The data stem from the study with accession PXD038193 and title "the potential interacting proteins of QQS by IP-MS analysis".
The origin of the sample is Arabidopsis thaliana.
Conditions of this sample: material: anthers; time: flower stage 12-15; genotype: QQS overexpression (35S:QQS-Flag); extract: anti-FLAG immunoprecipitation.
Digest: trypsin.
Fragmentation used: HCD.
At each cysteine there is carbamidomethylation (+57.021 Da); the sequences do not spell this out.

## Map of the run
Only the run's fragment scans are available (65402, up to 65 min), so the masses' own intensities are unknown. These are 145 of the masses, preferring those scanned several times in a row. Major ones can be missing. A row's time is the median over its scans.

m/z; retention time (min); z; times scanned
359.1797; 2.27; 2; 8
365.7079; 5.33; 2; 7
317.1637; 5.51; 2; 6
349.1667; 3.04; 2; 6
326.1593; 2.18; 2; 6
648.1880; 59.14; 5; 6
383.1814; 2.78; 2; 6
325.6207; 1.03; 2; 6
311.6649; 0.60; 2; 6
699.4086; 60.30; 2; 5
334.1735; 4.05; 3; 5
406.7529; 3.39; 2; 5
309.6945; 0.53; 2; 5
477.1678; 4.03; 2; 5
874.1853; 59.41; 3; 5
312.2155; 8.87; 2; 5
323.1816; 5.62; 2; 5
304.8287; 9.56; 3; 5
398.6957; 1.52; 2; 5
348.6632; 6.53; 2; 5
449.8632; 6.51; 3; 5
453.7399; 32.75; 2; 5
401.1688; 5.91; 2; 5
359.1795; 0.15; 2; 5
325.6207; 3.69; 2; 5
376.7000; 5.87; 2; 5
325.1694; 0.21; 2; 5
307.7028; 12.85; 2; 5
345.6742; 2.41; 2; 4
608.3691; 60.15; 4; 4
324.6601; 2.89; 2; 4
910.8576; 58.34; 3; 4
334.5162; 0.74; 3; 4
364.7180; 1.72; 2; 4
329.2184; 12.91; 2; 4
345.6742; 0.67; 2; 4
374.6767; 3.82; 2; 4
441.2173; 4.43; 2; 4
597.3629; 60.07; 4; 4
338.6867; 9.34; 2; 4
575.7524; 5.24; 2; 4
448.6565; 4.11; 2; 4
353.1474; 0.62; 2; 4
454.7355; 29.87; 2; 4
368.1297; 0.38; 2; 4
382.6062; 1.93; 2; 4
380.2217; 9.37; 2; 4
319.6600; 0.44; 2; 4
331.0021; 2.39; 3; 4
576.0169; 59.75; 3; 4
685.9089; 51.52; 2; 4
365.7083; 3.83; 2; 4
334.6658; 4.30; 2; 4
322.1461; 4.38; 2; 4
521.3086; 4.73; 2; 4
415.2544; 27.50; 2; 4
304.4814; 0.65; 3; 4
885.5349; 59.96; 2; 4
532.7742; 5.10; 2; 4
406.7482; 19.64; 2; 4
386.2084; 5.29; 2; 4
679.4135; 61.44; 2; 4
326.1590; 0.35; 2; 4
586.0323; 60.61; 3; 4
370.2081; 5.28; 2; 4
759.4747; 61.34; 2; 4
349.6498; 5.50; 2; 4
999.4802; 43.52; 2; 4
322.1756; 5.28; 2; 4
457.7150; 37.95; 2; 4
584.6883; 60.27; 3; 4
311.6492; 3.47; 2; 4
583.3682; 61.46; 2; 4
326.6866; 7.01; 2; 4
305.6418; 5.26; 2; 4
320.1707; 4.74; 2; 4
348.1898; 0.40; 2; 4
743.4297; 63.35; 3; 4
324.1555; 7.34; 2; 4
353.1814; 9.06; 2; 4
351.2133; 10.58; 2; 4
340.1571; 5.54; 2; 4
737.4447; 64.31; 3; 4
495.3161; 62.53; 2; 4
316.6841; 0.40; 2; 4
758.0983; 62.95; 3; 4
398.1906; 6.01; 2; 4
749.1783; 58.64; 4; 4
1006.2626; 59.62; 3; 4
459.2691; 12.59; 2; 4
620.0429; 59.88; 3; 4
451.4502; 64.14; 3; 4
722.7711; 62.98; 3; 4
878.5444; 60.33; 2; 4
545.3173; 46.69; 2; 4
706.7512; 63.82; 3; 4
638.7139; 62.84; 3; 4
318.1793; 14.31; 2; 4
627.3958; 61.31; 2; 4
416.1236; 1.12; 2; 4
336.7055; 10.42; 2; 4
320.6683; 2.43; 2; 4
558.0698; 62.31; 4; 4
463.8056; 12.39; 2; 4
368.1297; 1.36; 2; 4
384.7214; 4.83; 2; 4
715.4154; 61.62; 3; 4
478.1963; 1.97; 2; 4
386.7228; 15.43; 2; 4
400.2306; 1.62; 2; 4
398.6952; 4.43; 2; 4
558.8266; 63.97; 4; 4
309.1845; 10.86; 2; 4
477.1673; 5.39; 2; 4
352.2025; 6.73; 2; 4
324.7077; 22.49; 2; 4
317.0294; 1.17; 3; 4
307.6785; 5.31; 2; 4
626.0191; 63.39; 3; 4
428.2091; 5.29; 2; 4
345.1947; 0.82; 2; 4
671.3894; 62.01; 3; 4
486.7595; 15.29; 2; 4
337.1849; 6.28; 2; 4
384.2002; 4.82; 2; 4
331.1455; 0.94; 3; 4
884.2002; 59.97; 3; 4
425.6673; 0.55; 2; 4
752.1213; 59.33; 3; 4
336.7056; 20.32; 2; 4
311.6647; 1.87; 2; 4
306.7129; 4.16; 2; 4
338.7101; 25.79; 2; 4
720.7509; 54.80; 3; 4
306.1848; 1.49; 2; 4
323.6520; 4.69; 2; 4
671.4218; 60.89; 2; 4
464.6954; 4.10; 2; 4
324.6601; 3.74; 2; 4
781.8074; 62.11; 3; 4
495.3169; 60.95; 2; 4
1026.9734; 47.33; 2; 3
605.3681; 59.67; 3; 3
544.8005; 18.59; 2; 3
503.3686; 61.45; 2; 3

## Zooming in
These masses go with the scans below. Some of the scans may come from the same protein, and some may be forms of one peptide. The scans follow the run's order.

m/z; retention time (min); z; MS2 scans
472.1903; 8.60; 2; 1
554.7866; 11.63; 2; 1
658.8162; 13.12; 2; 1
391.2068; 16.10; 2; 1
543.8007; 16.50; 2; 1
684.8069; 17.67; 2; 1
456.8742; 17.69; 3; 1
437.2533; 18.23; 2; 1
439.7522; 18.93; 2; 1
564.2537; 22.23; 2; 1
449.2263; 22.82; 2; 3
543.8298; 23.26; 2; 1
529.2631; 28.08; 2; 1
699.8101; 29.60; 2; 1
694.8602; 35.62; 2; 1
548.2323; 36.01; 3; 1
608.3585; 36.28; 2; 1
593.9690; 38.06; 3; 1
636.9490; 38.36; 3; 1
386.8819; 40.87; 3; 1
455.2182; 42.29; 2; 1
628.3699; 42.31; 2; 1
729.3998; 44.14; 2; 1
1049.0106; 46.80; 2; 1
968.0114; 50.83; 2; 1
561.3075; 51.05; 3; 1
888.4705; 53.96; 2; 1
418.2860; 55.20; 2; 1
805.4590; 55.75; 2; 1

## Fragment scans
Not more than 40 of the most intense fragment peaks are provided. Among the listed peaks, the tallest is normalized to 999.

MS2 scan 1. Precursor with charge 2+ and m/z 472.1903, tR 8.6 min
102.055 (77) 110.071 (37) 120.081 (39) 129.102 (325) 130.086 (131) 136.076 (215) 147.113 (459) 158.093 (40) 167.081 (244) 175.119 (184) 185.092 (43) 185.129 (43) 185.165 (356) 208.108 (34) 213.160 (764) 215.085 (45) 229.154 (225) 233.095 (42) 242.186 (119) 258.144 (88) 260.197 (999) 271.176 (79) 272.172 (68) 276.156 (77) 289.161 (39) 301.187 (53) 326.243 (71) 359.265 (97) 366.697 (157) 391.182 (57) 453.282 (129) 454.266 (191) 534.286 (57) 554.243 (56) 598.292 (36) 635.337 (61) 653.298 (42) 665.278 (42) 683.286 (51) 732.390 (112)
Peptide: EMEYDEK
P(correct): 0.99
Not ruled out: nothing close
Source protein: Cysteine desulfurase, mitochondrial (NIFS1, O49543)
Fragment ions:
m/z 102.055: a1
m/z 129.102: y1-H2O
m/z 130.086: y1-NH3
m/z 136.076: imm(Y)
m/z 147.113: y1
m/z 233.095: a2
m/z 258.144: y2-H2O
m/z 276.156: y2
m/z 391.182: y3
m/z 554.243: y4
m/z 665.278: y5-H2O
m/z 683.286: y5

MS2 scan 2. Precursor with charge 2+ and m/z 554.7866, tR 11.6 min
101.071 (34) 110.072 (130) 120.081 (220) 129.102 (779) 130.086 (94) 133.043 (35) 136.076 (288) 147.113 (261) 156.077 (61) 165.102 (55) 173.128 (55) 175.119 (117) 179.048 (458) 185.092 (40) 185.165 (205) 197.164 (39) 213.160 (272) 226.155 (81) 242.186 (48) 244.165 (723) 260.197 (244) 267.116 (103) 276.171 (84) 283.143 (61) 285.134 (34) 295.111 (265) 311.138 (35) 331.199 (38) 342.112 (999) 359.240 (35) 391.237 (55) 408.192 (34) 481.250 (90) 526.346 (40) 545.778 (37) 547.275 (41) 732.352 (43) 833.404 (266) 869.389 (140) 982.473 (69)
Peptide: FKTEEDAIR
P(correct): 0.90
Not ruled out: nothing close
Source protein: Succinate-semialdehyde dehydrogenase, mitochondrial (ALDH5F1, Q9SAK4)
Fragment ions:
m/z 120.081: imm(F)
m/z 175.119: y1
m/z 276.171: b2
m/z 359.240: y3
m/z 481.250: y8^2
m/z 545.778: parent-H2O^2
m/z 732.352: y6
m/z 833.404: y7

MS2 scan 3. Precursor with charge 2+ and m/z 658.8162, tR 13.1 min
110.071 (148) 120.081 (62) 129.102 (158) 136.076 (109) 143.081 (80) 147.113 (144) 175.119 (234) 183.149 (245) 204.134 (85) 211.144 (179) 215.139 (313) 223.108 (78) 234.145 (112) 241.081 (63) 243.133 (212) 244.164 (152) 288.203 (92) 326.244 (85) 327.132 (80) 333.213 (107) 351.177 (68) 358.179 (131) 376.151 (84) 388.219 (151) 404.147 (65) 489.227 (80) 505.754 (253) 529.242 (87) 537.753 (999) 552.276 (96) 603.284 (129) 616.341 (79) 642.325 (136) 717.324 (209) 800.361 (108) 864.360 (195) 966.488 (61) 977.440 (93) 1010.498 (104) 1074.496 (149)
Peptide: LEPLM[Oxidation]NGGGQER
P(correct): 0.99
Not ruled out: nothing close
Source protein: Cysteine desulfurase, mitochondrial (NIFS1, O49543)
Fragment ions:
m/z 175.119: y1
m/z 183.149: int(PL-CO)
m/z 211.144: int(PL)
m/z 215.139: a2
m/z 243.133: b2
m/z 358.179: int(PLM[Oxidation])
m/z 489.227: y9^2
m/z 505.754: y10-CH4SO^2
m/z 529.242: int(PLM[Oxidation]NG)
m/z 537.753: y10^2
m/z 603.284: y6
m/z 717.324: y7
m/z 800.361: y8-CH4SO
m/z 864.360: y8
m/z 977.440: y9
m/z 1010.498: y10-CH4SO
m/z 1074.496: y10

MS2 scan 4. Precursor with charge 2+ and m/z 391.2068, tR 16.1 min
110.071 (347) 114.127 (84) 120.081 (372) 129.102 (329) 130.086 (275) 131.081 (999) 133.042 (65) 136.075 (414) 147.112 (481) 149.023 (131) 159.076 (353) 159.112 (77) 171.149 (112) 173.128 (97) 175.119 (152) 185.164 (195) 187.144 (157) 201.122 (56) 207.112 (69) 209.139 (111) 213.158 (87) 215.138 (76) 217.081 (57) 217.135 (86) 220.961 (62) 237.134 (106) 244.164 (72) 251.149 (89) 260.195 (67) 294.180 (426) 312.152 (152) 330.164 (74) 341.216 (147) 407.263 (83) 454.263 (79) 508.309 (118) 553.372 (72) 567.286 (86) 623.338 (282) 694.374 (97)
Peptide: SADTIFK
P(correct): 0.99
Not ruled out: nothing close
Source protein: Patellin-1 (PATL1, Q56WK6)
Fragment ions:
m/z 120.081: imm(F)
m/z 129.102: y1-H2O
m/z 130.086: y1-NH3
m/z 131.081: a2
m/z 147.112: y1
m/z 159.076: b2
m/z 187.144: int(TI-CO)
m/z 215.138: int(TI)
m/z 217.081: int(DT)
m/z 294.180: y2
m/z 312.152: int(DTI-H2O)
m/z 330.164: int(DTI)
m/z 407.263: y3
m/z 508.309: y4
m/z 623.338: y5
m/z 694.374: y6

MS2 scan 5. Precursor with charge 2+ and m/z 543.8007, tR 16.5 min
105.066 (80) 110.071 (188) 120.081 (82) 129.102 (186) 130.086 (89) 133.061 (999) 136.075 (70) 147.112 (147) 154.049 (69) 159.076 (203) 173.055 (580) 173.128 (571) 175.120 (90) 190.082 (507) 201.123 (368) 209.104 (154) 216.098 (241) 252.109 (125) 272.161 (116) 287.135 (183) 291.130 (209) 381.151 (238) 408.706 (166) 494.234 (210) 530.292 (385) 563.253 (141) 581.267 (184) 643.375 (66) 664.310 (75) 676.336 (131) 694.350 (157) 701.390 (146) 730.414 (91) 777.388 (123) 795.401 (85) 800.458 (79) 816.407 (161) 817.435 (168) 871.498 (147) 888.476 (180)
Peptide: SQAVVEANLR
P(correct): 0.90
Not ruled out: nothing close
Source protein: THO complex subunit 7B (THO7B, Q9M8T6)
Fragment ions:
m/z 175.120: y1
m/z 216.098: b2
m/z 287.135: b3
m/z 701.390: y6
m/z 800.458: y7
m/z 871.498: y8

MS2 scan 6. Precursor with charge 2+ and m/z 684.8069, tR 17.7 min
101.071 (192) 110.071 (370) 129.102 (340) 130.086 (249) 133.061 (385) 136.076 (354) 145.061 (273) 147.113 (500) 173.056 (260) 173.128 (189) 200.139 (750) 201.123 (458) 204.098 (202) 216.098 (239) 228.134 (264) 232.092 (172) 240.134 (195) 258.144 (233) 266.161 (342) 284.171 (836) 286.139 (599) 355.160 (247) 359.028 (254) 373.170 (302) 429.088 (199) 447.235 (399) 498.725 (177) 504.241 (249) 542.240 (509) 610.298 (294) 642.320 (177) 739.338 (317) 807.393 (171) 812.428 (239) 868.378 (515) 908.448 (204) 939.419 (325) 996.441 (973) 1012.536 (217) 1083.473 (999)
Peptide: GDLSGAEEYYHK
P(correct): 0.99
Not ruled out: nothing close
Source protein: Tetratricopeptide repeat (TPR)-like superfamily protein (AN1_LOCUS497, A0A654E862)
Fragment ions:
m/z 110.071: imm(H)
m/z 129.102: y1-H2O
m/z 130.086: y1-NH3
m/z 136.076: imm(Y)
m/z 145.061: a2
m/z 147.113: y1
m/z 173.056: b2
m/z 173.128: int(LS-CO)
m/z 201.123: int(LS)
m/z 216.098: int(SGA)
m/z 258.144: a3
m/z 266.161: y2-H2O
m/z 284.171: y2
m/z 286.139: b3
m/z 355.160: b4-H2O
m/z 373.170: b4
m/z 447.235: y3
m/z 498.725: y8^2
m/z 542.240: y9^2
m/z 610.298: y4
m/z 739.338: y5
m/z 868.378: y6
m/z 939.419: y7
m/z 996.441: y8
m/z 1083.473: y9

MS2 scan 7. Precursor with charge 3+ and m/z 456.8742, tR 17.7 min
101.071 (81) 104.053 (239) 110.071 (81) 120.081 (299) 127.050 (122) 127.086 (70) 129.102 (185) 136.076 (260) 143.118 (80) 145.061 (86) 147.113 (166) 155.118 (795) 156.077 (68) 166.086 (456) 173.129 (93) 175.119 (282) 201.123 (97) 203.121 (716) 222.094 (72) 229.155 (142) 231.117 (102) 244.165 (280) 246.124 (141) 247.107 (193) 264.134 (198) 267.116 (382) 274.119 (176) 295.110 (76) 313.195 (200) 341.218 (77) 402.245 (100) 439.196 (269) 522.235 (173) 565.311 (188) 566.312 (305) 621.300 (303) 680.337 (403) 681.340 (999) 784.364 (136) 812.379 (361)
Peptide: GDLSGAEEYYHK
P(correct): 0.60
Not ruled out: something else - 0.40
Source protein: Tetratricopeptide repeat (TPR)-like superfamily protein (AN1_LOCUS497, A0A654E862), if the peptide is right
Fragment ions:
m/z 110.071: imm(H)
m/z 129.102: y1-H2O
m/z 136.076: imm(Y)
m/z 145.061: a2
m/z 147.113: y1

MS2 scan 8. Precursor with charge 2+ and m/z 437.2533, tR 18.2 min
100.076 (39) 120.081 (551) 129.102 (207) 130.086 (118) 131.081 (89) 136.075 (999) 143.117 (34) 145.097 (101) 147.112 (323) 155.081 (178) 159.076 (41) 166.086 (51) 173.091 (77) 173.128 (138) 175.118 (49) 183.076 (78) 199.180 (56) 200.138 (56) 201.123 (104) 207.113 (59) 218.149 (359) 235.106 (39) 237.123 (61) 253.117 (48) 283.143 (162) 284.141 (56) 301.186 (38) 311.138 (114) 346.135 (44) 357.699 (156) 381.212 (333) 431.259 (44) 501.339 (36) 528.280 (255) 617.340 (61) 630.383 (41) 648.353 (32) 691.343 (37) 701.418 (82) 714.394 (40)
Peptide: ATAELAGLK
P(correct): 0.90
Not ruled out: nothing close
Source protein: Solanesyl diphosphate synthase 2, chloroplastic (SPS2, Q76FS5) (or a close relative)
Fragment ions:
m/z 129.102: y1-H2O
m/z 130.086: y1-NH3
m/z 145.097: a2
m/z 147.112: y1
m/z 155.081: b2-H2O
m/z 173.091: b2
m/z 501.339: y5
m/z 630.383: y6
m/z 701.418: y7

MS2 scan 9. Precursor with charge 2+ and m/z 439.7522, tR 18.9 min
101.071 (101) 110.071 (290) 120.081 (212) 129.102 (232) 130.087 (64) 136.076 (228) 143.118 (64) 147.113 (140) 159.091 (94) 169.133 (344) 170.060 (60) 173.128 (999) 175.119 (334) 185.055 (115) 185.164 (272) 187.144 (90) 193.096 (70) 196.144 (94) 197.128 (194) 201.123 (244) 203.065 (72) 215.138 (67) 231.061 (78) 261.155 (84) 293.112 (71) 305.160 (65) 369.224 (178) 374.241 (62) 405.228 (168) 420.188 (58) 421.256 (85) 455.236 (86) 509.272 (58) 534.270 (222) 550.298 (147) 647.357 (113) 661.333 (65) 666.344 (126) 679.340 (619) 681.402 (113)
Peptide: VIYELNK
P(correct): 0.90
Not ruled out: nothing close
Source protein: THO complex subunit 7B (THO7B, Q9M8T6)
Fragment ions:
m/z 129.102: y1-H2O
m/z 130.087: y1-NH3
m/z 136.076: imm(Y)
m/z 147.113: y1
m/z 185.164: a2
m/z 261.155: y2
m/z 374.241: y3
m/z 666.344: y5

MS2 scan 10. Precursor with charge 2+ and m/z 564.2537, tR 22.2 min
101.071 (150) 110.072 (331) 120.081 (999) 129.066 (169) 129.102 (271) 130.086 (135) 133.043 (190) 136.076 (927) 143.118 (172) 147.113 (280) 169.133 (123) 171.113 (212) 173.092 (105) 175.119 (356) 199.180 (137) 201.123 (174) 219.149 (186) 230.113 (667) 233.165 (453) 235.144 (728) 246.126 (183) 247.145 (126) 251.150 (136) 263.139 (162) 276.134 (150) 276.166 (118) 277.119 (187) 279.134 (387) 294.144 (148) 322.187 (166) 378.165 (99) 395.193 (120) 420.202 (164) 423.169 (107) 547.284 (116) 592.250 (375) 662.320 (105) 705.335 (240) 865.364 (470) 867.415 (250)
Peptide: YVCLGDMNR
P(correct): 0.99
Not ruled out: nothing close
Source protein: Succinate-semialdehyde dehydrogenase, mitochondrial (ALDH5F1, Q9SAK4)
Fragment ions:
m/z 133.043: imm(C(cam))
m/z 136.076: imm(Y)
m/z 175.119: y1
m/z 235.144: a2
m/z 263.139: b2
m/z 420.202: y3
m/z 423.169: b3
m/z 592.250: y5
m/z 705.335: y6
m/z 865.364: y7

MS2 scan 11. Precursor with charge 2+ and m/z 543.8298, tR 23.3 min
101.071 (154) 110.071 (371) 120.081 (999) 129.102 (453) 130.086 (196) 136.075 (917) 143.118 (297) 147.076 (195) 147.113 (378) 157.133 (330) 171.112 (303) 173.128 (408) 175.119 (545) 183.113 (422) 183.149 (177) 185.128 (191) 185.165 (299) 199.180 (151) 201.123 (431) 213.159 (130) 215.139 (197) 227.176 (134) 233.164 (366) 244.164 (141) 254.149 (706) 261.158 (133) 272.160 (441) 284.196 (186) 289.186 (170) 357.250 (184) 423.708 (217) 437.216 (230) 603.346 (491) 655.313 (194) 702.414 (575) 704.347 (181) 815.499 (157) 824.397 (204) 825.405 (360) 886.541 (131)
Peptide: LSAIVGSAVAAK
P(correct): 0.99
Not ruled out: nothing close
Source protein: U4/U6 small nuclear ribonucleoprotein Prp31 homolog (PRP31, Q8RXN6)
Fragment ions:
m/z 129.102: y1-H2O
m/z 130.086: y1-NH3
m/z 147.113: y1
m/z 173.128: a2
m/z 183.113: b2-H2O
m/z 201.123: b2
m/z 244.164: a3
m/z 254.149: b3-H2O
m/z 272.160: b3
m/z 284.196: int(AIV)
m/z 289.186: y3
m/z 603.346: y7
m/z 702.414: y8
m/z 815.499: y9
m/z 886.541: y10

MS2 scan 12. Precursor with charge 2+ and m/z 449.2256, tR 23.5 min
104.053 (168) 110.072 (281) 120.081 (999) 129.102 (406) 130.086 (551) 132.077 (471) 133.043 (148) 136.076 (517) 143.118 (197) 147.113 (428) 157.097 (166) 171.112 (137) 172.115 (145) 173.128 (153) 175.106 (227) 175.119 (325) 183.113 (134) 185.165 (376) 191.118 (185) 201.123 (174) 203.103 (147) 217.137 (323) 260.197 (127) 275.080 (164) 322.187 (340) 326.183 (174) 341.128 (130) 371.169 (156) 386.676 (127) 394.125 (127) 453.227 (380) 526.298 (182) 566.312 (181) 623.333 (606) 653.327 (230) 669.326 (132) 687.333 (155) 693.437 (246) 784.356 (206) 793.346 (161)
Peptide: LDDYMLK
P(correct): 0.98
Not ruled out: nothing close
Source protein: Solanesyl diphosphate synthase 2, chloroplastic (SPS2, Q76FS5)
Fragment ions:
m/z 104.053: imm(M)
m/z 129.102: y1-H2O
m/z 130.086: y1-NH3
m/z 136.076: imm(Y)
m/z 147.113: y1
m/z 201.123: a2
m/z 260.197: y2
m/z 394.125: int(DDY)
m/z 669.326: y5
m/z 784.356: y6

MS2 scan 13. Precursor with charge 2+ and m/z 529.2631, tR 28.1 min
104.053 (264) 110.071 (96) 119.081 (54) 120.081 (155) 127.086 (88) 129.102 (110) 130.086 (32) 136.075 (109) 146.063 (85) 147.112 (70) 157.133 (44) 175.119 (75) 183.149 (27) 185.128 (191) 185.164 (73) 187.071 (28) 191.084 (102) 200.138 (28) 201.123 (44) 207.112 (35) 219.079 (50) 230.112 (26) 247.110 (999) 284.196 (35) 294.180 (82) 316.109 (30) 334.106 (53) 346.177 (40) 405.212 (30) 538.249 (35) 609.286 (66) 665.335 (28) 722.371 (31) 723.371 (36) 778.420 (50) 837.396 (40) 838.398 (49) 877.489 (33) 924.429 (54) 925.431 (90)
Peptide: VSFYIDEGK
P(correct): 0.60
Not ruled out: something else - 0.40
Source protein: Probable sucrose-phosphatase 3b (SPP3B, Q93XN8), if the peptide is right
Fragment ions:
m/z 120.081: imm(F)
m/z 129.102: y1-H2O
m/z 130.086: y1-NH3
m/z 136.075: imm(Y)
m/z 147.112: y1

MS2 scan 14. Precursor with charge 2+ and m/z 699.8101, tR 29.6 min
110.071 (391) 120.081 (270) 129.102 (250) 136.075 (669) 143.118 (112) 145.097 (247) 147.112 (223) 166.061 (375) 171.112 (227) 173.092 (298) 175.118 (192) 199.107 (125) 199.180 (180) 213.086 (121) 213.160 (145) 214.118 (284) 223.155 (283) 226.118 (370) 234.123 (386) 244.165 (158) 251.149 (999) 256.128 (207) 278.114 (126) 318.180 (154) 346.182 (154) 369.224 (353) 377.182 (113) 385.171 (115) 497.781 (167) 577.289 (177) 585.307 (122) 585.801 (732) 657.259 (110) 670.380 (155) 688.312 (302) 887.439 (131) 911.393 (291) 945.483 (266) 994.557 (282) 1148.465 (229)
Peptide: VNYAFDPVDDDK isolated at M+1
P(correct): 0.25
Not ruled out: something else - 0.75
Source protein: THO complex subunit 7B (THO7B, Q9M8T6), if the peptide is right
Fragment ions:
m/z 120.081: imm(F)
m/z 129.102: y1-H2O
m/z 136.075: imm(Y)
m/z 147.112: y1
m/z 214.118: b2
m/z 377.182: b3
m/z 688.312: y6

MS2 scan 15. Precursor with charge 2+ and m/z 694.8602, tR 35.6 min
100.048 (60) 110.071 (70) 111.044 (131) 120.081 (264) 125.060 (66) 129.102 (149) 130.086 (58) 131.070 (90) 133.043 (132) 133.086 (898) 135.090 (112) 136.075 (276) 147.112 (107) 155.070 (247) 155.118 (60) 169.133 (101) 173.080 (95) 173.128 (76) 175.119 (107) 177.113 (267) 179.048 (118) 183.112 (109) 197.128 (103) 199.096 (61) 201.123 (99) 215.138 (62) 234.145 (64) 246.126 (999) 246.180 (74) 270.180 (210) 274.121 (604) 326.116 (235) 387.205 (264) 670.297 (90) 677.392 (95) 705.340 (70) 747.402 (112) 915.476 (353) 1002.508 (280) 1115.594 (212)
Peptide: CLLSPLNTEDVK
P(correct): 0.99
Not ruled out: nothing close
Source protein: Hyccin (At5g64090, A0A178UFA2)
Fragment ions:
m/z 129.102: y1-H2O
m/z 130.086: y1-NH3
m/z 133.043: a1
m/z 147.112: y1
m/z 173.128: int(LS-CO)
m/z 183.112: int(LS-H2O)
m/z 201.123: int(LS)
m/z 246.126: a2
m/z 246.180: y2
m/z 274.121: b2
m/z 387.205: b3
m/z 705.340: y6
m/z 915.476: y8
m/z 1002.508: y9
m/z 1115.594: y10

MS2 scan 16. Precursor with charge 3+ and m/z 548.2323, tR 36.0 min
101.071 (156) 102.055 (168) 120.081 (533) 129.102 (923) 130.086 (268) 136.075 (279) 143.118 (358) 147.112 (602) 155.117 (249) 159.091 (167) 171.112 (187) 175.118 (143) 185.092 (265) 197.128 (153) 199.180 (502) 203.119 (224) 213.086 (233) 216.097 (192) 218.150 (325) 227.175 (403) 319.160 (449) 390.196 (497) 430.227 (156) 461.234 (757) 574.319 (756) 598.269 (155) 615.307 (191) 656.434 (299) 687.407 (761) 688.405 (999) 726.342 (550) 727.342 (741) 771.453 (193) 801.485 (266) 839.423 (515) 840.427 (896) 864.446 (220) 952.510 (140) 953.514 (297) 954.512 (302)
Peptide: no confident match
Part of the spectrum fits: KPAEDGQLIILAAGDK/3 at m/z 546.97, with y1 147.112, y3 319.160, y4 390.196, y5 461.234, y6 574.319, y7 687.407, b7 726.342, b8 839.423, b9 952.510

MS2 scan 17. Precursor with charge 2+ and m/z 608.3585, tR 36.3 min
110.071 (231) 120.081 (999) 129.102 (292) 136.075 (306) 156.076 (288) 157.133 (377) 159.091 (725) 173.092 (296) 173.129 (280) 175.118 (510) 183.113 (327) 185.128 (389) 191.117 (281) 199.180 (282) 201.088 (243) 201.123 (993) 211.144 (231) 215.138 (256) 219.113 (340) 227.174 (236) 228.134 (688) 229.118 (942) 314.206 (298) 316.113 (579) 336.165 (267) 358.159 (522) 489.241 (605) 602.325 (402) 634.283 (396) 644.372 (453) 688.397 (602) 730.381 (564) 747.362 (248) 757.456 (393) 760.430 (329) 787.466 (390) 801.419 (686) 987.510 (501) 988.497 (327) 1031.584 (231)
Peptide: LASALTNLGISR
P(correct): 0.90
Not ruled out: nothing close
Source protein: Isovalerate--CoA ligase AAE2 (AAE2, Q9SEY5)
Fragment ions:
m/z 157.133: a2
m/z 175.118: y1
m/z 185.128: b2
m/z 760.430: y7
m/z 1031.584: y10
Another precursor seems to contribute: LNWAQLGAGER/2 at m/z 607.82, with b2 228.134, y5 489.241, y6 602.325, y7 730.381, y8 801.419

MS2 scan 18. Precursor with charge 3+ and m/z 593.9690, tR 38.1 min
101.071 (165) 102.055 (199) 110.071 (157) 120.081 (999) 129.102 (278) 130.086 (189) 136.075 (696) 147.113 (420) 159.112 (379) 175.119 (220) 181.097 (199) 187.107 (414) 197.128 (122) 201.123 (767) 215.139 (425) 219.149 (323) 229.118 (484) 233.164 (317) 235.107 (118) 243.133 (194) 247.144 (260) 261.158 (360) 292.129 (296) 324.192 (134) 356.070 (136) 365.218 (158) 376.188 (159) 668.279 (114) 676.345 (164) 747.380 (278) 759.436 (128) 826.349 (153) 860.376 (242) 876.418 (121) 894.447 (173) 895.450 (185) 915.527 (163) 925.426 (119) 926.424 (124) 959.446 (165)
Peptide: EIVFVSGATEANNMAVK
P(correct): 0.90
Not ruled out: nothing close
Source protein: Cysteine desulfurase, mitochondrial (NIFS1, O49543)
Fragment ions:
m/z 102.055: a1
m/z 120.081: imm(F)
m/z 129.102: y1-H2O
m/z 130.086: y1-NH3
m/z 147.113: y1
m/z 159.112: y3^2
m/z 215.139: a2
m/z 243.133: b2
m/z 324.192: b3-H2O
m/z 676.345: y6
m/z 747.380: y7
m/z 876.418: y8

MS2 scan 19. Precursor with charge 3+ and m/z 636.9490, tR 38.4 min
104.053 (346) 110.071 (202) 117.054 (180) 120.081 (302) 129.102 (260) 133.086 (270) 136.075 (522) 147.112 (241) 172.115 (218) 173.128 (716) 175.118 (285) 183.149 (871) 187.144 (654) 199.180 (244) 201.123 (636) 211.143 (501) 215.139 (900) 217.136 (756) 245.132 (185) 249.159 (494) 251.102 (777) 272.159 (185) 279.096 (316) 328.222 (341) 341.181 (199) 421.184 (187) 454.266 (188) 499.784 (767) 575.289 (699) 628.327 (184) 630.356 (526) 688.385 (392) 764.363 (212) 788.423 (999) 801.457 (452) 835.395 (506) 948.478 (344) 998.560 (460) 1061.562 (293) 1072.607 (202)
Peptide: unassigned

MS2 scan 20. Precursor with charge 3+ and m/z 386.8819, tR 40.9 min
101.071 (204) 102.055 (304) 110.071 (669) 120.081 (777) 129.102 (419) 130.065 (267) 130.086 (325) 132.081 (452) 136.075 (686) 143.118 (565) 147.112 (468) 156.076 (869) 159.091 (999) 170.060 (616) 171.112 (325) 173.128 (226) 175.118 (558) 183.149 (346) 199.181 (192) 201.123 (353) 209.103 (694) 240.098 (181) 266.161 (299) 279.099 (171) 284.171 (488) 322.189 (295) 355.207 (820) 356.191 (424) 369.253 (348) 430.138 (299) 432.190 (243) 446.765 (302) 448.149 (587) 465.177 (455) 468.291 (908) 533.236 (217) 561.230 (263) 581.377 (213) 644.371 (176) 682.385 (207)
Peptide: WYDLLIAHK
P(correct): 0.99
Not ruled out: nothing close
Source protein: Succinate-semialdehyde dehydrogenase, mitochondrial (ALDH5F1, Q9SAK4)
Fragment ions:
m/z 110.071: imm(H)
m/z 129.102: y1-H2O
m/z 130.086: y1-NH3
m/z 136.075: imm(Y)
m/z 147.112: y1
m/z 159.091: imm(W)
m/z 266.161: y2-H2O
m/z 284.171: y2
m/z 322.189: int(IAH)
m/z 355.207: y3
m/z 465.177: b3
m/z 468.291: y4
m/z 581.377: y5

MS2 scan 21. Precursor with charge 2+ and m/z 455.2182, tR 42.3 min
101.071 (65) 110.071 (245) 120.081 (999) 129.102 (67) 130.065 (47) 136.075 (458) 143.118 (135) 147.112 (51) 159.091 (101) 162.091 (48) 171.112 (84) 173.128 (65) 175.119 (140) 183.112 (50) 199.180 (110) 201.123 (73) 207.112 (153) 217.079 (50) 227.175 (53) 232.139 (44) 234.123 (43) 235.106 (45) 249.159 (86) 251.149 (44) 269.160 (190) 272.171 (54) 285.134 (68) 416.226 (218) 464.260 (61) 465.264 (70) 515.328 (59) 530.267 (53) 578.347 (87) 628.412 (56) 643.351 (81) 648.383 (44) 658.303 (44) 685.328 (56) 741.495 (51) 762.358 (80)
Peptide: TVCM[Oxidation]IGGR
P(correct): 0.45
Not ruled out: something else - 0.55
Source protein: Solanesyl diphosphate synthase 2, chloroplastic (SPS2, Q76FS5), if the peptide is right
Fragment ions:
m/z 173.128: a2
m/z 175.119: y1
m/z 183.112: b2-H2O
m/z 201.123: b2
m/z 232.139: y2

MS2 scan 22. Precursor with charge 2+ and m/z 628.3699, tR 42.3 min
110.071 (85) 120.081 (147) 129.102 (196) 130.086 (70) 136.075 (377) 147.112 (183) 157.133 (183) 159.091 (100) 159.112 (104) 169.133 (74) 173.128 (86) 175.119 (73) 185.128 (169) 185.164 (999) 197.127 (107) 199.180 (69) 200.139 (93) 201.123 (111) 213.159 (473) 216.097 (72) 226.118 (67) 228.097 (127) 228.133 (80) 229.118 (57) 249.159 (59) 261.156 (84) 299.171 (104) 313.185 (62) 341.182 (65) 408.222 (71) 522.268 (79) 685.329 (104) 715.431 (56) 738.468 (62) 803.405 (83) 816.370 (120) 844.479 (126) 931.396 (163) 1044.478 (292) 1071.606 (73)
Peptide: LANLENLEVIK
P(correct): 0.99
Not ruled out: nothing close
Source protein: Solanesyl diphosphate synthase 2, chloroplastic (SPS2, Q76FS5) (or a close relative)
Fragment ions:
m/z 129.102: y1-H2O
m/z 130.086: y1-NH3
m/z 147.112: y1
m/z 157.133: a2
m/z 185.128: b2
m/z 299.171: b3
m/z 715.431: y6
m/z 844.479: y7
m/z 1071.606: y9

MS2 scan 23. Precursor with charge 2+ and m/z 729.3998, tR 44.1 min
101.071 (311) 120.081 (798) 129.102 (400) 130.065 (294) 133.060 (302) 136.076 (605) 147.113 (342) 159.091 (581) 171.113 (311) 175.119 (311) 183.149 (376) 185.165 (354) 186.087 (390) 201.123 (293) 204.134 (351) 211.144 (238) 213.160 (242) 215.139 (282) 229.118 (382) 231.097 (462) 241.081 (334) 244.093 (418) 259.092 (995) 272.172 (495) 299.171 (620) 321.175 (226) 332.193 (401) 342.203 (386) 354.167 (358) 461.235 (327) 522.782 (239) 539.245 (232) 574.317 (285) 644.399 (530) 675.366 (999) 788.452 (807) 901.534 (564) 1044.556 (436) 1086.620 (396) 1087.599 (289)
Peptide: EELGQLITLEQGK
P(correct): 0.99
Not ruled out: nothing close
Source protein: Succinate-semialdehyde dehydrogenase, mitochondrial (ALDH5F1, Q9SAK4)
Fragment ions:
m/z 101.071: imm(Q)
m/z 129.102: y1-H2O
m/z 147.113: y1
m/z 171.113: int(LG)
m/z 186.087: int(GQ)
m/z 204.134: y2
m/z 215.139: int(IT)
m/z 231.097: a2
m/z 241.081: b2-H2O
m/z 259.092: b2
m/z 299.171: int(LGQ)
m/z 332.193: y3
m/z 354.167: b3-H2O
m/z 461.235: y4
m/z 539.245: b5-H2O
m/z 574.317: y5
m/z 675.366: y6
m/z 788.452: y7
m/z 901.534: y8
m/z 1086.620: y10

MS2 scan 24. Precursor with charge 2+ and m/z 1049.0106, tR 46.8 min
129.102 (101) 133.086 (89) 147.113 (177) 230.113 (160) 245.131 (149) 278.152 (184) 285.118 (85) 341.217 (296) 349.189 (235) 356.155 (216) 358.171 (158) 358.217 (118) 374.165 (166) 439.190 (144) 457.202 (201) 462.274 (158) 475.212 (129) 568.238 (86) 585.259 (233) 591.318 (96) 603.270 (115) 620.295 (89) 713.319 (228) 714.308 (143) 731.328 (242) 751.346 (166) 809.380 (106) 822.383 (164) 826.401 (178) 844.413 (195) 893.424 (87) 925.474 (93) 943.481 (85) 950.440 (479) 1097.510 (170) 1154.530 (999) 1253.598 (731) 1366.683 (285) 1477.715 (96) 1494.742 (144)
Peptide: SGTGATQQIVGFGAACELAMK
P(correct): 0.99
Not ruled out: nothing close
Source protein: Cysteine desulfurase, mitochondrial (NIFS1, O49543)
Fragment ions:
m/z 129.102: y1-H2O
m/z 147.113: y1
m/z 230.113: int(TQ)
m/z 278.152: y2
m/z 285.118: b4-H2O
m/z 341.217: int(QIV)
m/z 349.189: y3
m/z 356.155: b5-H2O
m/z 358.171: int(TQQ)
m/z 374.165: b5
m/z 457.202: b6-H2O
m/z 462.274: y4
m/z 475.212: b6
m/z 585.259: b7-H2O
m/z 591.318: y5
m/z 603.270: b7
m/z 713.319: b8-H2O
m/z 714.308: b8-NH3
m/z 731.328: b8
m/z 751.346: y6
m/z 822.383: y7
m/z 826.401: b9-H2O
m/z 844.413: b9
m/z 893.424: y8
m/z 925.474: b10-H2O
m/z 943.481: b10
m/z 950.440: y9
m/z 1097.510: y10
m/z 1154.530: y11
m/z 1253.598: y12
m/z 1366.683: y13
m/z 1477.715: y14-NH3
m/z 1494.742: y14

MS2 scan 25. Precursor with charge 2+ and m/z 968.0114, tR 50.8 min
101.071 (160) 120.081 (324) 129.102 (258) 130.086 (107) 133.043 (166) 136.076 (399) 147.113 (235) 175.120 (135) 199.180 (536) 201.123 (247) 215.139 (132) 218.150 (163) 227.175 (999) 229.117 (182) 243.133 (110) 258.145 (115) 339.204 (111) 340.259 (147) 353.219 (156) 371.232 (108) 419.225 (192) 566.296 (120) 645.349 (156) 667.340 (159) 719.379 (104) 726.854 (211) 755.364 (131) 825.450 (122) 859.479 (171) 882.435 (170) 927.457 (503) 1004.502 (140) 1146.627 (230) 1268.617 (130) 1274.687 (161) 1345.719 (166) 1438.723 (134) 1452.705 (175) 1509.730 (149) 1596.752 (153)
Peptide: ITGGNFAQSSITINGWLR
P(correct): 0.90
Not ruled out: nothing close
Source protein: Photosystem I P700 chlorophyll a apoprotein A1 (psaA, P56766)
Fragment ions:
m/z 101.071: imm(Q)
m/z 120.081: imm(F)
m/z 175.120: y1
m/z 215.139: b2
m/z 645.349: y5
m/z 859.479: y7
m/z 1146.627: y10
m/z 1274.687: y11
m/z 1345.719: y12

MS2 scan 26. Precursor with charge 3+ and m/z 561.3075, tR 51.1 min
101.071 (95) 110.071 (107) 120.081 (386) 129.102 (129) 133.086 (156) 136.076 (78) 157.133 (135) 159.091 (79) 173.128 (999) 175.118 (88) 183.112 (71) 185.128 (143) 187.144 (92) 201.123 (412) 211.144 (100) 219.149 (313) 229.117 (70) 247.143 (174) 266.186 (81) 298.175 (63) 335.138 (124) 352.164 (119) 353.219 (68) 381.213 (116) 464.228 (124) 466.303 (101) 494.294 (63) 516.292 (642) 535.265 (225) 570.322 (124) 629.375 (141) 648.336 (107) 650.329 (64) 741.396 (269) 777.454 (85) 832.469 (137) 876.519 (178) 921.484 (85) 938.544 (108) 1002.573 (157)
Peptide: no peptide assigned

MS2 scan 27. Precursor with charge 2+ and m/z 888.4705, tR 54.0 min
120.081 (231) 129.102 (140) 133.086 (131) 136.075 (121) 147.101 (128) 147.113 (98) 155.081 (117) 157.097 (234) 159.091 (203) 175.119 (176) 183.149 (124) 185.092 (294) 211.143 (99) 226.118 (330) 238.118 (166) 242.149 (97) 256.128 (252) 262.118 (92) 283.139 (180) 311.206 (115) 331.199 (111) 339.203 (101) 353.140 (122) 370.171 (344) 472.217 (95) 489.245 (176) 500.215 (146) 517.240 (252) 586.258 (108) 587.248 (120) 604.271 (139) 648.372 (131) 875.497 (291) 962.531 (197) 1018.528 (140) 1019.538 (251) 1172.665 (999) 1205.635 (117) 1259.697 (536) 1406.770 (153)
Peptide: SPANFSPLSPITFLER
P(correct): 0.99
Not ruled out: nothing close
Source protein: Isovalerate--CoA ligase AAE2 (AAE2, Q9SEY5)
Fragment ions:
m/z 120.081: imm(F)
m/z 157.097: a2
m/z 175.119: y1
m/z 183.149: int(PL-CO)
m/z 185.092: b2
m/z 211.143: int(PL)
m/z 238.118: b3-H2O
m/z 256.128: b3
m/z 262.118: int(NF)
m/z 283.139: int(PAN)
m/z 370.171: b4
m/z 489.245: a5
m/z 500.215: b5-NH3
m/z 517.240: b5
m/z 586.258: b6-H2O
m/z 587.248: b6-NH3
m/z 604.271: b6
m/z 875.497: y7
m/z 962.531: y8
m/z 1172.665: y10
m/z 1259.697: y11
m/z 1406.770: y12

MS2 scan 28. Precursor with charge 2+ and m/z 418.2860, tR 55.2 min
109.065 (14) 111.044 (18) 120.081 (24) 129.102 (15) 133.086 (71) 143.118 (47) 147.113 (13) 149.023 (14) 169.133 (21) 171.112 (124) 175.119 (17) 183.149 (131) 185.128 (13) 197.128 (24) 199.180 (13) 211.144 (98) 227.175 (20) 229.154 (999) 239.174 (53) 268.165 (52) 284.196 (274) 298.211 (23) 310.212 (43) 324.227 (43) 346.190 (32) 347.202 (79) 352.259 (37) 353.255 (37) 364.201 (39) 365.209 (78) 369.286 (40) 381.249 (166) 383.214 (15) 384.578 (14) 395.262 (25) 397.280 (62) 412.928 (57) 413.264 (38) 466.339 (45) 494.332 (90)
Peptide: VALLPIPL
P(correct): 0.95
Not ruled out: nothing close
Source protein: Photosystem I P700 chlorophyll a apoprotein A1 (psaA, P56766)
Fragment ions:
m/z 143.118: a2
m/z 171.112: b2
m/z 185.128: int(AL)
m/z 199.180: int(LL-CO)
m/z 211.144: y2-H2O
m/z 227.175: int(LL)
m/z 229.154: y2
m/z 284.196: b3
m/z 298.211: int(ALL)
m/z 324.227: y3-H2O
m/z 369.286: a4
m/z 395.262: int(ALLP)
m/z 397.280: b4
m/z 466.339: a5
m/z 494.332: b5

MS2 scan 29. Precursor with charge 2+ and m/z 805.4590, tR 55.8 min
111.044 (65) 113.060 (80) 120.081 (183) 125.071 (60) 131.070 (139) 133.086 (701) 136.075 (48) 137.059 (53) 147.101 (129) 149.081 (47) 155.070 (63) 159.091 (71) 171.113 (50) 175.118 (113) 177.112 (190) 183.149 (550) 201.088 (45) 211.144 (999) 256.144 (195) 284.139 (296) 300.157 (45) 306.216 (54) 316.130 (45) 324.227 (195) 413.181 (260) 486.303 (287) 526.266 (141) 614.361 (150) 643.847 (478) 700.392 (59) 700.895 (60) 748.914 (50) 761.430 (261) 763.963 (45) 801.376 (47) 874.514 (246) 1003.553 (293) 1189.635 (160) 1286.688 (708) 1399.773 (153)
Peptide: IPLPWELFQPTLR
P(correct): 0.99
Not ruled out: nothing close
Source protein: Hyccin (At5g64090, A0A178UFA2)
Fragment ions:
m/z 120.081: imm(F)
m/z 159.091: imm(W)
m/z 175.118: y1
m/z 183.149: a2
m/z 211.144: b2
m/z 256.144: int(PW-CO)
m/z 284.139: int(PW)
m/z 306.216: b3-H2O
m/z 316.130: int(WE)
m/z 324.227: b3
m/z 413.181: int(PWE)
m/z 486.303: y4
m/z 526.266: int(LPWE)
m/z 614.361: y5
m/z 643.847: y10^2
m/z 700.392: y11^2
m/z 700.895: y11^2 M+1
m/z 748.914: y12^2
m/z 761.430: y6
m/z 874.514: y7
m/z 1003.553: y8
m/z 1189.635: y9
m/z 1286.688: y10
m/z 1399.773: y11

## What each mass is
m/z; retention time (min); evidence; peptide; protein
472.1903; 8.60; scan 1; EMEYDEK; NIFS1
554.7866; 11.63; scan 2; FKTEEDAIR; ALDH5F1
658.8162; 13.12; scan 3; LEPLM[Oxidation]NGGGQER; NIFS1
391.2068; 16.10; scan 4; SADTIFK; PATL1
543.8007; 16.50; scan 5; SQAVVEANLR; THO7B
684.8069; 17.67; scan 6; GDLSGAEEYYHK; Tetratricopeptide repeat (TPR)-like superfamily protein (A0A654E862)
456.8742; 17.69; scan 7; GDLSGAEEYYHK (uncertain); Tetratricopeptide repeat (TPR)-like superfamily protein (A0A654E862), if the peptide is right
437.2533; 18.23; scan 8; ATAELAGLK; SPS2 (or a close relative)
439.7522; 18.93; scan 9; VIYELNK; THO7B
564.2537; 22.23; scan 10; YVCLGDMNR; ALDH5F1
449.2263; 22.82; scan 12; LDDYMLK; SPS2
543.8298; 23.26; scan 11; LSAIVGSAVAAK; PRP31
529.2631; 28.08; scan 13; VSFYIDEGK (uncertain); SPP3B, if the peptide is right
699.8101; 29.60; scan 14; VNYAFDPVDDDK isolated at M+1 (only a guess); THO7B, if the peptide is right
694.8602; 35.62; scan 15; CLLSPLNTEDVK; Hyccin (A0A178UFA2)
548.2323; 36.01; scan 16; not assigned; -
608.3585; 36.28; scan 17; LASALTNLGISR; AAE2
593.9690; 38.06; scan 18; EIVFVSGATEANNMAVK; NIFS1
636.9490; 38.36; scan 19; not assigned; -
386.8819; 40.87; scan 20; WYDLLIAHK; ALDH5F1
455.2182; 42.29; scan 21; TVCM[Oxidation]IGGR (only a guess); SPS2, if the peptide is right
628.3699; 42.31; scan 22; LANLENLEVIK; SPS2 (or a close relative)
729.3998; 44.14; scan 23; EELGQLITLEQGK; ALDH5F1
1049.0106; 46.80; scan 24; SGTGATQQIVGFGAACELAMK; NIFS1
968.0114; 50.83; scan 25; ITGGNFAQSSITINGWLR; psaA
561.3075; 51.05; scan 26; not assigned; -
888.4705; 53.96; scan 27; SPANFSPLSPITFLER; AAE2
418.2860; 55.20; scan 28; VALLPIPL; psaA
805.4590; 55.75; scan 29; IPLPWELFQPTLR; Hyccin (A0A178UFA2)

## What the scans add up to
- Scans 1, 3, 18 and 24: 4 peptides of Cysteine desulfurase, mitochondrial (NIFS1, O49543). These scans cover residues 116-132, 274-285 and 289-316 of its 453 residues.
- Scans 2, 10, 20 and 23: 4 peptides of Succinate-semialdehyde dehydrogenase, mitochondrial (ALDH5F1, Q9SAK4). These scans cover residues 121-142, 439-447 and 519-527 of its 528 residues.
- Scans 5 and 9: 2 peptides of THO complex subunit 7B (THO7B, Q9M8T6). These scans cover residues 94-103 and 165-171 of its 236 residues. Scan 14 may belong here too.
- Scans 8, 12 and 22: 3 peptides of Solanesyl diphosphate synthase 2, chloroplastic (SPS2, Q76FS5). These scans cover residues 150-158, 221-231 and 258-264 of its 417 residues. 2 of the peptides could also come from a close relative. Scan 21 may belong here too.
- Scans 15 and 29: 2 peptides of Hyccin (At5g64090, A0A178UFA2). These scans cover residues 350-362 and 367-378 of its 448 residues.
- Scans 17 and 27: 2 peptides of Isovalerate--CoA ligase AAE2 (AAE2, Q9SEY5). These scans cover residues 54-69 and 99-110 of its 603 residues.
- Scans 25 and 28: 2 peptides of Photosystem I P700 chlorophyll a apoprotein A1 (psaA, P56766). These scans cover residues 519-526 and 629-646 of its 750 residues.